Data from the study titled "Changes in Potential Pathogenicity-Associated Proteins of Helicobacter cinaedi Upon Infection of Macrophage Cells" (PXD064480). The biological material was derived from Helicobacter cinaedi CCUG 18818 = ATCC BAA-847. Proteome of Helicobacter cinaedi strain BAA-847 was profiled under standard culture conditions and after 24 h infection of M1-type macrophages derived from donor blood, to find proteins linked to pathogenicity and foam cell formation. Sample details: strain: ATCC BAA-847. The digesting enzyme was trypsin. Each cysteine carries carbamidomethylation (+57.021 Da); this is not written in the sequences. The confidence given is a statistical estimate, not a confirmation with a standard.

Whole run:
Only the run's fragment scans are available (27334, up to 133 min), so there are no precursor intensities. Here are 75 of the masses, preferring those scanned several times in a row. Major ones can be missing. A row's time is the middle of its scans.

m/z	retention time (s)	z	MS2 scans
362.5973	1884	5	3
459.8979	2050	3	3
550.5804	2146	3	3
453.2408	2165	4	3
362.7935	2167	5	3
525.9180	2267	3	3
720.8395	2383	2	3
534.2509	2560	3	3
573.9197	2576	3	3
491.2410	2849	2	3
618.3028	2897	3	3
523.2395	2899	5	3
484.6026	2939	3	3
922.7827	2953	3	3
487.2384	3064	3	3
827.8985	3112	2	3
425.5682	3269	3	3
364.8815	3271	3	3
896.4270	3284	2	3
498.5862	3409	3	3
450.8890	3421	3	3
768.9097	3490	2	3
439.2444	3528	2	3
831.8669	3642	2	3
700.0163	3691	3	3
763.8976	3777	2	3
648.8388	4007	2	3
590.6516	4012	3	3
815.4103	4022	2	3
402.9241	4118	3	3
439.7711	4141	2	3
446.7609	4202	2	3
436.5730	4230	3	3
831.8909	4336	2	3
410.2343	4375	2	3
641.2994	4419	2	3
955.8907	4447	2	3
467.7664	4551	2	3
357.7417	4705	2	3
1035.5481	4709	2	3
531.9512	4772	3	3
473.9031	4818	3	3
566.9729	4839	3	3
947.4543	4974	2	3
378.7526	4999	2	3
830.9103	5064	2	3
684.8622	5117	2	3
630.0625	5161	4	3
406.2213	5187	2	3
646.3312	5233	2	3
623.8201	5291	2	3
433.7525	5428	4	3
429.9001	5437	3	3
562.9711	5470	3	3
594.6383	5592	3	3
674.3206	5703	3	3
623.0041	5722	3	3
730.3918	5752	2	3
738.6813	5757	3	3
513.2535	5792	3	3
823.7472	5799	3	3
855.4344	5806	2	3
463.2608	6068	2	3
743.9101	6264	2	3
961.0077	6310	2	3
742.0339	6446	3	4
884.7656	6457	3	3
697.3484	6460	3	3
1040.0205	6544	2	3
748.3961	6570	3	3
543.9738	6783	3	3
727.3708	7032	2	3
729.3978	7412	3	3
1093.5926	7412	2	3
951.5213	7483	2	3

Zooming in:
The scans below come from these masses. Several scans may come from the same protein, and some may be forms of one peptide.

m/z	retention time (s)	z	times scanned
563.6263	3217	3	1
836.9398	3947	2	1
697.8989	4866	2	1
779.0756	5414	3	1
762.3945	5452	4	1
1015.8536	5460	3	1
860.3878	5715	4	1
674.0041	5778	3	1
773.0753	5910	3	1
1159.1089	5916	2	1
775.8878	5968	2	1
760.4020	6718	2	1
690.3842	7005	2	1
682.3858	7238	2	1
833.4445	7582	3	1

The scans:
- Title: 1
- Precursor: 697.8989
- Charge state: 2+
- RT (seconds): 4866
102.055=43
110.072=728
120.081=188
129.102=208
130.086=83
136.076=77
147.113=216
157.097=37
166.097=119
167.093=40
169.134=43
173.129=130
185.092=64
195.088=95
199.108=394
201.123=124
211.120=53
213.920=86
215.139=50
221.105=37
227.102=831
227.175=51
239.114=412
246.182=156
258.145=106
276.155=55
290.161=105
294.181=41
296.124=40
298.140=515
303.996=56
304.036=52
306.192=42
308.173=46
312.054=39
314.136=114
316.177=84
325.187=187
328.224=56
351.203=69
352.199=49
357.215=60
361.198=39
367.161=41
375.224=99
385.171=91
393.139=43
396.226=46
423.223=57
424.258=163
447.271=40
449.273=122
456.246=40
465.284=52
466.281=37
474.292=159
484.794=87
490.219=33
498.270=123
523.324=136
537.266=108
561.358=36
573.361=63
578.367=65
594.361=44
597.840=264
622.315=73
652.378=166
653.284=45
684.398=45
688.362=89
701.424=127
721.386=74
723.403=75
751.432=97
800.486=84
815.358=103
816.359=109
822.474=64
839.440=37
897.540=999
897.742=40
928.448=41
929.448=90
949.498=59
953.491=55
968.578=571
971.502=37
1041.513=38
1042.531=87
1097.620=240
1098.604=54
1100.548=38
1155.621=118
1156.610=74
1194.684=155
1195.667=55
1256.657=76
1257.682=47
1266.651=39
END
Best match: ISPEAPVQVVEVK
Confidence: firm
From: Bifunctional protein HldE (rfaE, A0ABN0BCK9)
Peak annotations:
imm(E): 102.055
y1-H2O: 129.102
y1-NH3: 130.086
y1: 147.113
a2: 173.129
b2: 201.123
y2: 246.182
SPE-H2O internal: 296.124
PEA internal: 298.140
SPE internal: 314.136
PVQ internal: 325.187
y3-H2O: 357.215
y3: 375.224
SPEA internal: 385.171
APVQ internal: 396.226
PVQV internal: 424.258
y8^2: 449.273
QVVE internal: 456.246
y4: 474.292
y9^2: 484.794
PVQVV internal: 523.324
y5: 573.361
y11^2: 597.840
PEAPVQ internal: 622.315
y6-NH3: 684.398
y6: 701.424
y7: 800.486
y8: 897.540
y9: 968.578
y10: 1097.620
y11: 1194.684
Likely interfering peptide: HTLLIYDNFEK, charge 2, m/z 696.86; its peaks: b2 239.114, y2 276.155, b3 352.199, y3 423.223, b4 465.284, y4 537.266, b5 578.367, y6 815.358

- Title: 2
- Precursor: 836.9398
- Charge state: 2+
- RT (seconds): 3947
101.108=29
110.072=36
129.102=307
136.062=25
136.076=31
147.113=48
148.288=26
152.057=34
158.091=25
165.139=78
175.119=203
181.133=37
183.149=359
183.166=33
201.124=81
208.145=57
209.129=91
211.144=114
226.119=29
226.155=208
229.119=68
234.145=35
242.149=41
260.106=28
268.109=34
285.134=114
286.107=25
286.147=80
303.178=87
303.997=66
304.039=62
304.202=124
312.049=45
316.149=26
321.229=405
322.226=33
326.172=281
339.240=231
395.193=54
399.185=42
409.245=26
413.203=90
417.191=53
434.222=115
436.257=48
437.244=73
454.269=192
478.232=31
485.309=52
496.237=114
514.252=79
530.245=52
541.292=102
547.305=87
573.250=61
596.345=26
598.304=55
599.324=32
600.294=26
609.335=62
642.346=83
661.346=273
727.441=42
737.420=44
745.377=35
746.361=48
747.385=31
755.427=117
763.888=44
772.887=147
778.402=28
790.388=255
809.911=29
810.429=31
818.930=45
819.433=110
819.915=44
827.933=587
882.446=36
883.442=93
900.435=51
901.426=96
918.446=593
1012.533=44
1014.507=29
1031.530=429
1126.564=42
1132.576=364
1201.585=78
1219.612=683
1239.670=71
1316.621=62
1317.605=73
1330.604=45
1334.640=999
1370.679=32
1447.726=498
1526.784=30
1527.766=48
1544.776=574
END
Best match: KPIDSTIQENIMQR
Confidence: firm
From: Bifunctional protein HldE (rfaE, A0ABN0BCK9)
Peak annotations:
a1: 101.108
y1-NH3: 158.091
y1: 175.119
PI-CO internal: 183.149
ID-CO internal: 201.124
b2-H2O: 208.145
b2-NH3: 209.129
PI internal: 211.144
b2: 226.155
ID internal: 229.119
IQ internal: 242.149
MQ internal: 260.106
y2-NH3: 286.147
y2: 303.178
IDS internal: 316.149
b3-H2O: 321.229
PID internal: 326.172
b3: 339.240
PIDS internal: 413.203
y3-NH3: 417.191
y3: 434.222
b4-H2O: 436.257
b4-NH3: 437.244
b4: 454.269
PIDST internal: 514.252
b5: 541.292
y4: 547.305
b6: 642.346
y5: 661.346
b7-H2O: 737.420
b7: 755.427
y13-H2O^2: 763.888
y13^2: 772.887
y6: 790.388
prec-H2O^2: 827.933
y7-H2O: 900.435
y7-NH3: 901.426
y7: 918.446
b9: 1012.533
y8-NH3: 1014.507
y8: 1031.530
b10: 1126.564
y9: 1132.576
y10: 1219.612
b11: 1239.670
y11-H2O: 1316.621
y11-NH3: 1317.605
y11: 1334.640
y12: 1447.726
y13-NH3: 1527.766
y13: 1544.776

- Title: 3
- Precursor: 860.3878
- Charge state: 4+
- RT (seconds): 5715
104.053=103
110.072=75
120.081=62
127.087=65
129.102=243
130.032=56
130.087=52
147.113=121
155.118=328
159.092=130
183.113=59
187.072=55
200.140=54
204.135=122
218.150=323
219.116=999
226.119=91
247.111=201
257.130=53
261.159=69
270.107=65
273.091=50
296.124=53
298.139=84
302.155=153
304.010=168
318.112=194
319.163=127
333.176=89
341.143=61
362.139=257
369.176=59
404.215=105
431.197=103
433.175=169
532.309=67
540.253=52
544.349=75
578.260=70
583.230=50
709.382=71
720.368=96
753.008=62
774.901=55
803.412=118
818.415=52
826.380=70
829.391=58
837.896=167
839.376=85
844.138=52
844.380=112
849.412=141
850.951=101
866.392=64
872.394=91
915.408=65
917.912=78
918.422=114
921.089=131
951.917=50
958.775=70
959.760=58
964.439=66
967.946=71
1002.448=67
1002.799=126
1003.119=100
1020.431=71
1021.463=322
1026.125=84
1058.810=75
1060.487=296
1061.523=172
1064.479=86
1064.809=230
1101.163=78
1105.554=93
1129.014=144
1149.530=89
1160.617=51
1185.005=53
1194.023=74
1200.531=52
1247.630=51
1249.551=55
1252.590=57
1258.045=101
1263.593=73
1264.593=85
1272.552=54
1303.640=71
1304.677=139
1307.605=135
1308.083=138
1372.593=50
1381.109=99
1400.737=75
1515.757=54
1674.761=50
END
Best match: unknown

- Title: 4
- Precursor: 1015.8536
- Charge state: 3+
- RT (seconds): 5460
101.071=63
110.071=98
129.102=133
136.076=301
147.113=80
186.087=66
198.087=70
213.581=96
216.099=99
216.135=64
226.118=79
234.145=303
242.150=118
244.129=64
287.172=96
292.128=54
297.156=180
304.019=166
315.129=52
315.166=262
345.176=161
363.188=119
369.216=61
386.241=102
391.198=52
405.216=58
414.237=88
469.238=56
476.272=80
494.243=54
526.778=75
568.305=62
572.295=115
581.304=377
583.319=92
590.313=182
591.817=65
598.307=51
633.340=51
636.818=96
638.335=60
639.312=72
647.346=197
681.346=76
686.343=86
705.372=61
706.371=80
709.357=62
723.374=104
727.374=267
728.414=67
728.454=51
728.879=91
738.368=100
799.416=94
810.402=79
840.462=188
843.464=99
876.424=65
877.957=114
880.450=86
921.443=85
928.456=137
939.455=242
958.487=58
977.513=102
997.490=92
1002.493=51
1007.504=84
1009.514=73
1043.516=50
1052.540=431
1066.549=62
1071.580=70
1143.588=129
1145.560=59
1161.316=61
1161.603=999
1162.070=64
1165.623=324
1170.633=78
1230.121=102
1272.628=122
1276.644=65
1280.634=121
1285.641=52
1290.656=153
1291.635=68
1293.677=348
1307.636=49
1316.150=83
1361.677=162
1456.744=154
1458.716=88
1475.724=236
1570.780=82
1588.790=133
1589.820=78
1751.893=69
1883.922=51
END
Best match: VGSAVATHSEILQYLNAEPSHLHNIESK picked at isotope +1
Confidence: firm
From: Bifunctional protein HldE (rfaE, A0ABN0BCK9)
Peak annotations:
imm(Q): 101.071
imm(H): 110.071
a2: 129.102
imm(Y): 136.076
y1: 147.113
NA internal: 186.087
GSA-H2O internal: 198.087
GSA internal: 216.099
a3: 216.135
b3-H2O: 226.118
y2: 234.145
LQ internal: 242.150
b3: 244.129
a4: 287.172
QY internal: 292.128
b4-H2O: 297.156
NAE internal: 315.129
b4: 315.166
y3-H2O: 345.176
y3: 363.188
a5: 386.241
YLN internal: 391.198
LQY internal: 405.216
b5: 414.237
y4: 476.272
b11^2: 526.778
b7-H2O: 568.305
y5-H2O: 572.295
y10^2: 581.304
b12^2: 583.319
y5: 590.313
y11-H2O^2: 636.818
b13-H2O^2: 638.335
b13^2: 647.346
y12^2: 681.346
b8-H2O: 705.372
b8-H2O+i: 706.371
y6-H2O: 709.357
b8: 723.374
y6: 727.374
b14^2: 728.879
y13^2: 738.368
b9: 810.402
y7: 840.462
y15^2: 876.424
b17^2: 877.957
b10-H2O: 921.443
b10: 939.455
y8: 977.513
prec-H2O^3: 1009.514
b11: 1052.540
y10-H2O: 1143.588
y10: 1161.603
b12: 1165.623
y21^2: 1230.121
y11-H2O: 1272.628
b13-NH3: 1276.644
y22^2: 1280.634
y11: 1290.656
b13: 1293.677
y23-NH3^2: 1307.636
y23^2: 1316.150
y12: 1361.677
b14: 1456.744
y13-NH3: 1458.716
y13: 1475.724
y14-H2O: 1570.780
y14: 1588.790
y15: 1751.893
b18: 1883.922

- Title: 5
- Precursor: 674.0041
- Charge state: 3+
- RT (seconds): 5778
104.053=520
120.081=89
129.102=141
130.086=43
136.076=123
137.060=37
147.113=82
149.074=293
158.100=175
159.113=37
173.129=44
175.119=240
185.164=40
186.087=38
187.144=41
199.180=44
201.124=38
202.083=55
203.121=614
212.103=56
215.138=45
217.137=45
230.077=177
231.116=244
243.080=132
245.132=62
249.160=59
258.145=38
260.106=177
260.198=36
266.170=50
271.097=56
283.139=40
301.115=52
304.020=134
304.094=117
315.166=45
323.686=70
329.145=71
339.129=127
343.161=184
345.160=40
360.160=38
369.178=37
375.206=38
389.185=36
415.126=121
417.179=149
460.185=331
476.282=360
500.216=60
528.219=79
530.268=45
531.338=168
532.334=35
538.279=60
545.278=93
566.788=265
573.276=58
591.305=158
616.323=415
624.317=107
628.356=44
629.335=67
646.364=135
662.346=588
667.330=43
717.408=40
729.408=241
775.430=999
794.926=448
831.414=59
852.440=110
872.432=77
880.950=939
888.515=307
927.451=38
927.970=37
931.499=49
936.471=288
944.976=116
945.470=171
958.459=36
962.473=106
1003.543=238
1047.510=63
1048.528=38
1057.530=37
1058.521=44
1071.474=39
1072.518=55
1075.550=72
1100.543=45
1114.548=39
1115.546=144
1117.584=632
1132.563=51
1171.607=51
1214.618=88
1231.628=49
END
Best match: MQGDMLIVGLNSDDSIRR
Confidence: firm
From: Bifunctional protein HldE (rfaE, A0ABN0BCK9)
Peak annotations:
imm(M): 104.053
y1: 175.119
b2-NH3: 243.080
b2: 260.106
y4^2: 266.170
QGD internal: 301.115
GDM internal: 304.094
y5-NH3^2: 315.166
y5^2: 323.686
DML internal: 360.160
b4-NH3: 415.126
GDML internal: 417.179
y4: 531.338
y9^2: 538.279
y10^2: 566.788
y11^2: 616.323
y5-H2O: 628.356
y5-NH3: 629.335
y5: 646.364
y13^2: 729.408
y14^2: 794.926
y15^2: 852.440
y16-NH3^2: 872.432
y16^2: 880.950
b9-H2O: 927.451
y17-NH3^2: 936.471
y17^2: 944.976
y17^2+i: 945.470
y8: 962.473
y9-H2O: 1057.530
y9: 1075.550
y10-H2O: 1114.548
y10-NH3: 1115.546
y10: 1132.563
y11-NH3: 1214.618
y11: 1231.628

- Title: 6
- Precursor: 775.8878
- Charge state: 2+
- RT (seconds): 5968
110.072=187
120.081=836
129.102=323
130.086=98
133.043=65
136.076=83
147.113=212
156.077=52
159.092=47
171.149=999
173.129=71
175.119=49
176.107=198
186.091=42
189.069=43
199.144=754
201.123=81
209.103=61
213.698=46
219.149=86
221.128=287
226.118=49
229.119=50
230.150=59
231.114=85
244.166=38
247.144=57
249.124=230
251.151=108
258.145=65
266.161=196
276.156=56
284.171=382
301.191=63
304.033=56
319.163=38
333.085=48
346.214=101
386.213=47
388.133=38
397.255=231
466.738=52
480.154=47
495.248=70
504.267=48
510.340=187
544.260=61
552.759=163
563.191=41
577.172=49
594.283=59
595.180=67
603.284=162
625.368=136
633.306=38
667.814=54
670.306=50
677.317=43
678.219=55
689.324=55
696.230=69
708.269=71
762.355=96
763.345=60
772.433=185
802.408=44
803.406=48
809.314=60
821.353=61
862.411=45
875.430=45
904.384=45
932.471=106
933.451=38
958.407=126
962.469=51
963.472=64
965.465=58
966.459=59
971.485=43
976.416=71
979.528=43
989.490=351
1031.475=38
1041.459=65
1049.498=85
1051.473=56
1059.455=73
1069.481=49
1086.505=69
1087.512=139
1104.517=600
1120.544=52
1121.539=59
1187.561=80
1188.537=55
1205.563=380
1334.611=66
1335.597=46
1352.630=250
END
Best match: VVFTN[+0.9840]GCFDILHK
Confidence: firm
From: Bifunctional protein HldE (rfaE, A0ABN0BCK9)
Peak annotations:
imm(H): 110.072
imm(F): 120.081
y1-H2O: 129.102
y1-NH3: 130.086
imm(C(cam)): 133.043
y1: 147.113
a2: 171.149
b2: 199.144
DI-CO internal: 201.123
VF-CO internal: 219.149
FT-CO internal: 221.128
DI internal: 229.119
FT-H2O internal: 231.114
VF internal: 247.144
FT internal: 249.124
LH internal: 251.151
y2-H2O: 266.161
y2: 284.171
N[+0.9840]GC internal: 333.085
b3: 346.214
y3: 397.255
y7^2: 466.738
N[+0.9840]GCF internal: 480.154
y8^2: 495.248
y4: 510.340
y9^2: 552.759
y10-H2O^2: 594.283
y10^2: 603.284
y5: 625.368
y11-H2O^2: 667.814
y6: 772.433
y7: 932.471
y8-H2O: 971.485
y8: 989.490
y9-H2O: 1086.505
y9: 1104.517
y10-H2O: 1187.561
y10-NH3: 1188.537
y10: 1205.563
y11-H2O: 1334.611
y11-NH3: 1335.597
y11: 1352.630

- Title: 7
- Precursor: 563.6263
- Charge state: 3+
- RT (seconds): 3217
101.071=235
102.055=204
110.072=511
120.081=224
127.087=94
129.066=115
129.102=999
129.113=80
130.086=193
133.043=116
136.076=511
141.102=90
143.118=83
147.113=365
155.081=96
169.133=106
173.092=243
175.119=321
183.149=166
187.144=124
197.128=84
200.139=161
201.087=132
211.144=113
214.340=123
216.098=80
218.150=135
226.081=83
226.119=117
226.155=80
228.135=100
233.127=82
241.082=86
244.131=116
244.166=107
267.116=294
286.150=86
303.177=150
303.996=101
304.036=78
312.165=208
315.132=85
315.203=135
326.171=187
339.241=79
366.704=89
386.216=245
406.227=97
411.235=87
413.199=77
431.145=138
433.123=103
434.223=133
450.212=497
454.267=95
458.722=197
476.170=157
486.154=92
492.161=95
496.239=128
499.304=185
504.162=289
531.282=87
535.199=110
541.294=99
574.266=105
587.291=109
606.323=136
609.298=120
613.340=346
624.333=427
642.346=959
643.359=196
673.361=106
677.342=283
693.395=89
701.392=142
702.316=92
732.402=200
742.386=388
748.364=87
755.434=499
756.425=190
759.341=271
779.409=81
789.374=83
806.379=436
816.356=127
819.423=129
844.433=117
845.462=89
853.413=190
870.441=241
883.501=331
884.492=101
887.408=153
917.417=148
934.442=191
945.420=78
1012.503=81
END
Compared with scan 2, this peptide measures about 15.99 Da heavier. Shared peaks include that scan's b2, b3, b4, b5, b6, b7, y1 and y2. Moved by the same mass: scan 2's y3 to 450.212, y5 to 677.342, y6 to 806.379, y7 to 934.442.
Best match: KPIDSTIQENIM[+15.9949]QR
Confidence: firm
From: Bifunctional protein HldE (rfaE, A0ABN0BCK9)
Peak annotations:
imm(Q): 101.071
imm(E): 102.055
imm(R): 129.113
y1: 175.119
b2: 226.155
y2-NH3: 286.150
y2: 303.177
PID internal: 326.171
b3: 339.241
y3-CH4SO: 386.216
y3: 450.212
b4: 454.267
y7-H2O^2: 458.722
b5: 541.294
y10-H2O^2: 609.298
y5-CH4SO: 613.340
b6-H2O: 624.333
b6: 642.346
y5: 677.342
y6-CH4SO: 742.386
b7: 755.434
y6: 806.379
y7-CH4SO: 870.441
y7-NH3: 917.417
y7: 934.442

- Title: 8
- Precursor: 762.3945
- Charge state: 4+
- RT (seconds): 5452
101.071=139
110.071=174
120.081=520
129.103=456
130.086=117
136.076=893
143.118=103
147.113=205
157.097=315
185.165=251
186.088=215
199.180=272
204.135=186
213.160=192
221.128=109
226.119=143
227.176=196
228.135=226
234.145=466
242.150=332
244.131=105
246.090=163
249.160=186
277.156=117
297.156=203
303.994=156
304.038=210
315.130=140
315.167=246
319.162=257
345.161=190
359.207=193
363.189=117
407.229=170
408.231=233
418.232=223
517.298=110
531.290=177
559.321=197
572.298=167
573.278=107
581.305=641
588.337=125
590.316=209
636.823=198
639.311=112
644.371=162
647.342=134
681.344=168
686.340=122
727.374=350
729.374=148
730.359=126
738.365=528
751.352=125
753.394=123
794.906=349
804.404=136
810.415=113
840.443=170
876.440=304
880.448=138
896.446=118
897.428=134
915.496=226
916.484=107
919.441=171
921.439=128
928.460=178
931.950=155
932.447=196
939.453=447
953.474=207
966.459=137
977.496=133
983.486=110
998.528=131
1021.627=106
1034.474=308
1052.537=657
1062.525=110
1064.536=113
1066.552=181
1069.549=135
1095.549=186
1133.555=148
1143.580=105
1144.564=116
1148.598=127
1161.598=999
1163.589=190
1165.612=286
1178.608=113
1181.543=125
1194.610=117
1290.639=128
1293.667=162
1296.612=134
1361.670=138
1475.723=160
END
Best match: VGSAVATHSEILQYLNAEPSHLHNIESK picked at isotope +2
Confidence: firm
From: Bifunctional protein HldE (rfaE, A0ABN0BCK9)
Peak annotations:
imm(Q): 101.071
imm(H): 110.071
a2: 129.103
y1-NH3: 130.086
imm(Y): 136.076
y1: 147.113
b2: 157.097
NA internal: 186.088
IL-CO internal: 199.180
b3-H2O: 226.119
IL internal: 227.176
LN internal: 228.135
y2: 234.145
LQ internal: 242.150
b3: 244.131
YL-CO internal: 249.160
YL internal: 277.156
b4-H2O: 297.156
NAE internal: 315.130
b4: 315.167
y3: 363.189
y5-H2O: 572.298
y10^2: 581.305
y5: 590.316
y11-H2O^2: 636.823
b13^2: 647.342
y12^2: 681.344
PSHLHN internal: 686.340
y6: 727.374
y13^2: 738.365
y14^2: 794.906
b9: 810.415
y15^2: 876.440
b10-H2O: 921.439
y16-NH3^2: 931.950
y16-NH3^2+i: 932.447
b10: 939.453
b11: 1052.537
y9: 1064.536
y10-H2O: 1143.580
y10-NH3: 1144.564
y10: 1161.598
b12: 1165.612
y11: 1290.639
b13: 1293.667
y12: 1361.670
y13: 1475.723

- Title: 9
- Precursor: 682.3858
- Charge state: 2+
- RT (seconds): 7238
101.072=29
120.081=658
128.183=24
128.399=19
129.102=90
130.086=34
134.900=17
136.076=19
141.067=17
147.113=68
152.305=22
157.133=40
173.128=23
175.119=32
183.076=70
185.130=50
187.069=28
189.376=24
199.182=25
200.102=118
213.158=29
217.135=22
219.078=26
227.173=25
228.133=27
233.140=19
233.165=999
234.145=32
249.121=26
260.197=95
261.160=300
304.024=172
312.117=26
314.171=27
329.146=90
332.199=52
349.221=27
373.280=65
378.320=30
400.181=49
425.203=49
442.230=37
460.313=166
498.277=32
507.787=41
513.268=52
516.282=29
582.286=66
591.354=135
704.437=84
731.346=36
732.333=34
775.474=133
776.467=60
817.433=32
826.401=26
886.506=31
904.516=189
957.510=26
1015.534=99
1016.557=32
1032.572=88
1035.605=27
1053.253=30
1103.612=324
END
Best match: FIAQEALMSLLK
Confidence: firm
From: Bifunctional protein HldE (rfaE, A0ABN0BCK9)
Peak annotations:
imm(Q): 101.072
imm(F): 120.081
y1-H2O: 129.102
y1-NH3: 130.086
y1: 147.113
IA-CO internal: 157.133
IA internal: 185.130
LL-CO internal: 199.182
AQ internal: 200.102
MS internal: 219.078
LL internal: 227.173
a2: 233.165
y2: 260.197
b2: 261.160
EAL internal: 314.171
AQE internal: 329.146
b3: 332.199
y3: 373.280
AQEA internal: 400.181
IAQE internal: 442.230
y4: 460.313
y9-H2O^2: 507.787
y5: 591.354
y6: 704.437
y7: 775.474
y8-H2O: 886.506
y8: 904.516
y9: 1032.572
y10: 1103.612

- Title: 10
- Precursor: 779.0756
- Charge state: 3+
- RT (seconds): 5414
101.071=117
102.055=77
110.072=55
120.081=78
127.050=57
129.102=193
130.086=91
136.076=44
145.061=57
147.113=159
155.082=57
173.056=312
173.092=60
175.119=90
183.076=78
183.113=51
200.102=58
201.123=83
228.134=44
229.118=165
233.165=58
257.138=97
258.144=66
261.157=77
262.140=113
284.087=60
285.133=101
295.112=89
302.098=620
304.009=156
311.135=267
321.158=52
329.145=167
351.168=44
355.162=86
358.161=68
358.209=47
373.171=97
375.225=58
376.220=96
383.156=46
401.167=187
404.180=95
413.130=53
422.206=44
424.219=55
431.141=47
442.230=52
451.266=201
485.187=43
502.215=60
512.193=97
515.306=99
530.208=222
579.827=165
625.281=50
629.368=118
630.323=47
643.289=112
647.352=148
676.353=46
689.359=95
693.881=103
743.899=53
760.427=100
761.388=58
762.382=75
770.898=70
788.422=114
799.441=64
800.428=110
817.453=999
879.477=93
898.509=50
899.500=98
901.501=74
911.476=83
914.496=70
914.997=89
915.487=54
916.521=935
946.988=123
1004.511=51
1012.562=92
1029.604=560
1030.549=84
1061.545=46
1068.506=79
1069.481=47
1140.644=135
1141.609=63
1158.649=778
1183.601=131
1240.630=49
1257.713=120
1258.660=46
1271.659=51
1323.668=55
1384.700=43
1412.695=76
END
Best match: EAQLATGINITDKDSLIQAGM[+15.9949]K picked at isotope +2
Confidence: tentative
Other contenders: EAQLATGIN[+0.9840]ITDKDSLIQAGM[+15.9949]K picked at isotope +1 (speculative)
From: Bifunctional protein HldE (rfaE, A0ABN0BCK9), if the peptide is right
Peak annotations under the best match:
imm(Q): 101.071
a1: 102.055
y1-H2O: 129.102
y1-NH3: 130.086
y1: 147.113
a2: 173.092
b2-H2O: 183.076
b3-H2O: 311.135
b3: 329.145
y3: 351.168
y4-CH4SO: 358.209
y4: 422.206
b4-H2O: 424.219
b4: 442.230
y9-CH4SO: 914.496
y12-CH4SO: 1258.660

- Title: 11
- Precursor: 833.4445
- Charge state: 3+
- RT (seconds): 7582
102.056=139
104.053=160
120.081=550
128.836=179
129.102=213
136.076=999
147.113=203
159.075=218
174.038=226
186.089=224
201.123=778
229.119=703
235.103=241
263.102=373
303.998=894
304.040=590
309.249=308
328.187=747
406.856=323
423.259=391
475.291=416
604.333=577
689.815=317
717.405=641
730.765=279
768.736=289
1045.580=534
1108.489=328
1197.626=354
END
Best match: EVVLIDFVEGYSTTNIIESLQK picked at isotope +1
Confidence: good
From: Bifunctional protein HldE (rfaE, A0ABN0BCK9)
Peak annotations:
a1: 102.056
imm(F): 120.081
y1-H2O: 129.102
imm(Y): 136.076
y1: 147.113
a2: 201.123
b2: 229.119
DF internal: 263.102
b3: 328.187
b4-H2O: 423.259
y4: 475.291
y5: 604.333
y6: 717.405
y9: 1045.580

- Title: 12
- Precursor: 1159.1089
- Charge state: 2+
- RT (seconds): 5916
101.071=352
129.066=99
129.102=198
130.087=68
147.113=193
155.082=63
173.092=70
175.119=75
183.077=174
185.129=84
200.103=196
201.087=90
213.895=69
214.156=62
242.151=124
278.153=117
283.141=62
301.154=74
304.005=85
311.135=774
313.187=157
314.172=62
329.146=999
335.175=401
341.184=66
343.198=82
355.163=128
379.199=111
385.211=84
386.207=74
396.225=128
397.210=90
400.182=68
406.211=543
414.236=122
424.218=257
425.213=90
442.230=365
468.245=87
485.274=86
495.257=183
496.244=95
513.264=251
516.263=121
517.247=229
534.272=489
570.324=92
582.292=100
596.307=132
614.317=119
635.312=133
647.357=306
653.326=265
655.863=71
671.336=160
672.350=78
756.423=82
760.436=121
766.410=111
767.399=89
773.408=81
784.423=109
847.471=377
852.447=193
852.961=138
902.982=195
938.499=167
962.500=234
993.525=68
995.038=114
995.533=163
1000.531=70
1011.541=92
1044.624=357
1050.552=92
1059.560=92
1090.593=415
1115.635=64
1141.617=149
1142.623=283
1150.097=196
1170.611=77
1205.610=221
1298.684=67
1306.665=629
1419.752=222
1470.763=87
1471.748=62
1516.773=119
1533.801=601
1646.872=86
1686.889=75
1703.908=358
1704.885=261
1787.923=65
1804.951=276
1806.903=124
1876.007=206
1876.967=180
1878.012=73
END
Best match: EAQLATGINITDKDSLIQAGMK
Confidence: firm
From: Bifunctional protein HldE (rfaE, A0ABN0BCK9)
Peak annotations:
imm(Q): 101.071
AG internal: 129.066
y1-H2O: 129.102
y1-NH3: 130.087
y1: 147.113
a2: 173.092
b2-H2O: 183.077
LA internal: 185.129
AQ internal: 200.103
b2: 201.087
QL-CO internal: 214.156
QL internal: 242.151
y2: 278.153
a3: 301.154
b3-H2O: 311.135
AQL internal: 313.187
b3: 329.146
y3: 335.175
LATG internal: 343.198
TGIN internal: 386.207
y4: 406.211
a4: 414.236
b4-H2O: 424.218
b4: 442.230
a5: 485.274
b5-H2O: 495.257
b5-NH3: 496.244
b5: 513.264
y5-NH3: 517.247
y5: 534.272
b6-H2O: 596.307
b6: 614.317
y6: 647.357
b7-H2O: 653.326
b7: 671.336
a8: 756.423
y7: 760.436
b8-H2O: 766.410
y14^2: 767.399
b8: 784.423
y8: 847.471
y16^2: 852.447
y17^2: 902.982
y18^2: 938.499
y9: 962.500
b10-H2O: 993.525
y19^2: 995.038
y19^2+i: 995.533
b10: 1011.541
y20-NH3^2: 1050.552
y10: 1090.593
prec-H2O^2: 1150.097
y11: 1205.610
y12: 1306.665
y13: 1419.752
b14: 1470.763
y14-NH3: 1516.773
y14: 1533.801
y15: 1646.872
y16-NH3: 1686.889
y16: 1703.908
y17-NH3: 1787.923
y17: 1804.951
y18: 1876.007

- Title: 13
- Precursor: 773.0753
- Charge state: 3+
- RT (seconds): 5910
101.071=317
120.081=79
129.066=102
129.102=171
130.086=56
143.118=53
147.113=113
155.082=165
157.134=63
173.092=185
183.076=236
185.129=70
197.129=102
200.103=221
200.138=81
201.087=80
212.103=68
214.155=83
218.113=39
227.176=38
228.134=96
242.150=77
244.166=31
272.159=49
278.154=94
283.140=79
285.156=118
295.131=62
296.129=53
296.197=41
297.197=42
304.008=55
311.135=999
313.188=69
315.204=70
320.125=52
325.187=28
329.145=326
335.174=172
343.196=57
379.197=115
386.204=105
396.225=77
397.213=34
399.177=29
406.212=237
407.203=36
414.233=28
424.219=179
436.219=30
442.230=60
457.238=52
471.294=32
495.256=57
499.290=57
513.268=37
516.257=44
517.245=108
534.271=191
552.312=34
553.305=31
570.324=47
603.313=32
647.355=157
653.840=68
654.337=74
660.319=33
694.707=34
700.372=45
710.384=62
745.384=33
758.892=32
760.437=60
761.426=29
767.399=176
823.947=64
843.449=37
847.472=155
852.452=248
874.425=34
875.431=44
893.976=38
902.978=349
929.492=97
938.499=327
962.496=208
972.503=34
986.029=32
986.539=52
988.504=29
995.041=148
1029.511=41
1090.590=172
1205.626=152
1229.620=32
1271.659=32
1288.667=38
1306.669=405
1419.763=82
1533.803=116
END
Same neutral mass as scan 12, at another charge and at about the same time. The peaks in common include scan 12's y12, y13, y14, y14^2, y16^2, y17^2, y18^2 and y19^2.
Best match: EAQLATGINITDKDSLIQAGMK
Confidence: firm
From: Bifunctional protein HldE (rfaE, A0ABN0BCK9)
Peak annotations:
imm(Q): 101.071
AG internal: 129.066
y1-H2O: 129.102
y1-NH3: 130.086
y1: 147.113
LA-CO internal: 157.134
a2: 173.092
b2-H2O: 183.076
LA internal: 185.129
AQ internal: 200.103
IN-CO internal: 200.138
b2: 201.087
QL-CO internal: 214.155
LI internal: 227.176
IN internal: 228.134
QL internal: 242.150
TGI internal: 272.159
y2: 278.154
GIN internal: 285.156
b3-H2O: 311.135
AQL internal: 313.188
b3: 329.145
y3: 335.174
LATG internal: 343.196
TGIN internal: 386.204
y4: 406.212
a4: 414.233
b4-H2O: 424.219
b4: 442.230
b5-H2O: 495.256
b5: 513.268
y5-NH3: 517.245
y5: 534.271
y11^2: 603.313
y6: 647.355
y12^2: 653.840
y12^2+i: 654.337
y13^2: 710.384
y14-NH3^2: 758.892
y7: 760.437
y14^2: 767.399
y15^2: 823.947
y16-H2O^2: 843.449
y8: 847.472
y16^2: 852.452
y17-H2O^2: 893.976
y17^2: 902.978
y18-H2O^2: 929.492
y18^2: 938.499
y9: 962.496
y19-H2O^2: 986.029
y19-H2O^2+i: 986.539
y19^2: 995.041
y10: 1090.590
y11: 1205.626
y12-H2O: 1288.667
y12: 1306.669
y13: 1419.763
y14: 1533.803

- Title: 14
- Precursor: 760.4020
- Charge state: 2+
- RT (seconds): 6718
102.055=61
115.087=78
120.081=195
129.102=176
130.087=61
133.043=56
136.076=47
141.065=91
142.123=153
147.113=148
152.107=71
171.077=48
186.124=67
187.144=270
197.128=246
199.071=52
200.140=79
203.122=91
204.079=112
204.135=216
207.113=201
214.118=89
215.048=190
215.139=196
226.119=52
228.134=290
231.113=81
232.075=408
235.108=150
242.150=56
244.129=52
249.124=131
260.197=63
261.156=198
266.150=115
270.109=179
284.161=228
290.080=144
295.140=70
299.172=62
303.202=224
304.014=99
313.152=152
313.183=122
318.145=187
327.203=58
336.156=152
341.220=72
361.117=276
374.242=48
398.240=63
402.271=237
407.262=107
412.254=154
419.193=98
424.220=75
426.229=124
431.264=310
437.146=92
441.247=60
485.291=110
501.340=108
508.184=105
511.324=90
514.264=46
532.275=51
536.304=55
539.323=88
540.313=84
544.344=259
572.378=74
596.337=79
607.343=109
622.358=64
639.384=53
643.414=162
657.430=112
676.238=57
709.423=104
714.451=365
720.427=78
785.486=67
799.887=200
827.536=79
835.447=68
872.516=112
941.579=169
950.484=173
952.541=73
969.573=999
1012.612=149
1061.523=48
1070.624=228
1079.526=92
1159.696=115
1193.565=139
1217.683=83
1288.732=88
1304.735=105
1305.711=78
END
Best match: ACEFANIAAAVVVGK
Confidence: firm
From: Bifunctional protein HldE (rfaE, A0ABN0BCK9)
Peak annotations:
imm(E): 102.055
imm(F): 120.081
y1-H2O: 129.102
y1-NH3: 130.087
imm(C(cam)): 133.043
y1: 147.113
y2-H2O: 186.124
a2: 204.079
y2: 204.135
AAA internal: 214.118
b2: 232.075
AAV internal: 242.150
ANI internal: 299.172
y3: 303.202
IAAA internal: 327.203
AAVV internal: 341.220
b3: 361.117
y4: 402.271
CEF internal: 437.146
y5: 501.340
b4: 508.184
y6: 572.378
y7: 643.414
b6-NH3: 676.238
y8: 714.451
y9: 827.536
y10: 941.579
y11: 1012.612
y12: 1159.696
y13: 1288.732
Likely interfering peptide: LTSFTPSQILGLNK, charge 2, m/z 759.93; its peaks: b2 215.139, y2 261.156, y3 374.242, y4 431.264, y5 544.344, y6 657.430, y7 785.486, y8 872.516, y9 969.573, y10 1070.624, y11 1217.683

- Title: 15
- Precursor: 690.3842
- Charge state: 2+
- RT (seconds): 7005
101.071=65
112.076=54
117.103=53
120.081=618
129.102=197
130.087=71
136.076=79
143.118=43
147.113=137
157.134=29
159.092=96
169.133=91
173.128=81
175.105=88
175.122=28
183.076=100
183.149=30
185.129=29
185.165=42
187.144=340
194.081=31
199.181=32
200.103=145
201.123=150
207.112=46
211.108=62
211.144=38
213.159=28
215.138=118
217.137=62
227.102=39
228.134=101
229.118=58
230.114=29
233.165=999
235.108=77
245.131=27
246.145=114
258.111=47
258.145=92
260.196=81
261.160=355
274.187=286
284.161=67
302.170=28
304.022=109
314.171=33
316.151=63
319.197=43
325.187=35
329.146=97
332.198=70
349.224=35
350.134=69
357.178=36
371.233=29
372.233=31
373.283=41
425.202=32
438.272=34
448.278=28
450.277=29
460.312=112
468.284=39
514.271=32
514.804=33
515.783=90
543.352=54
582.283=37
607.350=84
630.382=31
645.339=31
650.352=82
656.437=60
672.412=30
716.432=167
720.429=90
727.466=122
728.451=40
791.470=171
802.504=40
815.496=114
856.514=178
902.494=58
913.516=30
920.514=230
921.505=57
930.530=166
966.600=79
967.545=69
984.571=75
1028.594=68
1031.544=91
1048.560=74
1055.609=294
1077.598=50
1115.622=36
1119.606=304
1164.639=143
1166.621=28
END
Relative to scan 9, this peptide measures about 16.00 Da heavier. Recurring here: that scan's b2, b3, y1, y2, y3 and y4. Shifted by that mass: scan 9's y5 to 607.350, y6 to 720.429, y7 to 791.470, y8 to 920.514, y9 to 1048.560.
Best match: FIAQEALM[+15.9949]SLLK
Confidence: firm
From: Bifunctional protein HldE (rfaE, A0ABN0BCK9)
Peak annotations:
imm(Q): 101.071
imm(F): 120.081
y1-H2O: 129.102
y1-NH3: 130.087
y1: 147.113
a2: 233.165
y2: 260.196
b2: 261.160
EAL internal: 314.171
AQE internal: 329.146
b3: 332.198
y3: 373.283
y4: 460.312
y9-H2O^2: 515.783
y5-CH4SO: 543.352
y5: 607.350
y6-CH4SO: 656.437
y6: 720.429
y7-CH4SO: 727.466
y7: 791.470
y8-CH4SO: 856.514
y8-H2O: 902.494
y8: 920.514
y9-CH4SO: 984.571
y9-NH3: 1031.544
y9: 1048.560
y10-CH4SO: 1055.609
y10: 1119.606
Likely interfering peptide: TLSFDVTILDVR, charge 2, m/z 689.88; its peaks: b2 215.138, y2 274.187, b3 302.170, y6 716.432, y7 815.496, y8 930.530, y9 1077.598

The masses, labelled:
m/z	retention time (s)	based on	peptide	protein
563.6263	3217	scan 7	KPIDSTIQENIM[+15.9949]QR	rfaE
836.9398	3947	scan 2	KPIDSTIQENIMQR	rfaE
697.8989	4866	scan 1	ISPEAPVQVVEVK	rfaE
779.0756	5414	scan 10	EAQLATGINITDKDSLIQAGM[+15.9949]K picked at isotope +2 (only a guess)	rfaE, if the peptide is right
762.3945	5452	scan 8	VGSAVATHSEILQYLNAEPSHLHNIESK picked at isotope +2	rfaE
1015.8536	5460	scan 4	VGSAVATHSEILQYLNAEPSHLHNIESK picked at isotope +1	rfaE
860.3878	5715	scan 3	no label	-
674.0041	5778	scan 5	MQGDMLIVGLNSDDSIRR	rfaE
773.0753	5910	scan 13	EAQLATGINITDKDSLIQAGMK	rfaE
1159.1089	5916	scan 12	EAQLATGINITDKDSLIQAGMK	rfaE
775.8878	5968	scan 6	VVFTN[+0.9840]GCFDILHK	rfaE
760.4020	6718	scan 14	ACEFANIAAAVVVGK	rfaE
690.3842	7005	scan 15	FIAQEALM[+15.9949]SLLK	rfaE
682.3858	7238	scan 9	FIAQEALMSLLK	rfaE
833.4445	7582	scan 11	EVVLIDFVEGYSTTNIIESLQK picked at isotope +1	rfaE

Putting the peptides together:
- Scans 1, 2, 4, 5, 6, 7, 8, 9, 11, 12, 13, 14 and 15: 9 peptides of Bifunctional protein HldE (rfaE, A0ABN0BCK9). These scans cover residues 33-45, 127-140, 204-225, 289-343, 350-362, 373-390 and 456-477 of its 479 residues. Scan 10 may belong here too.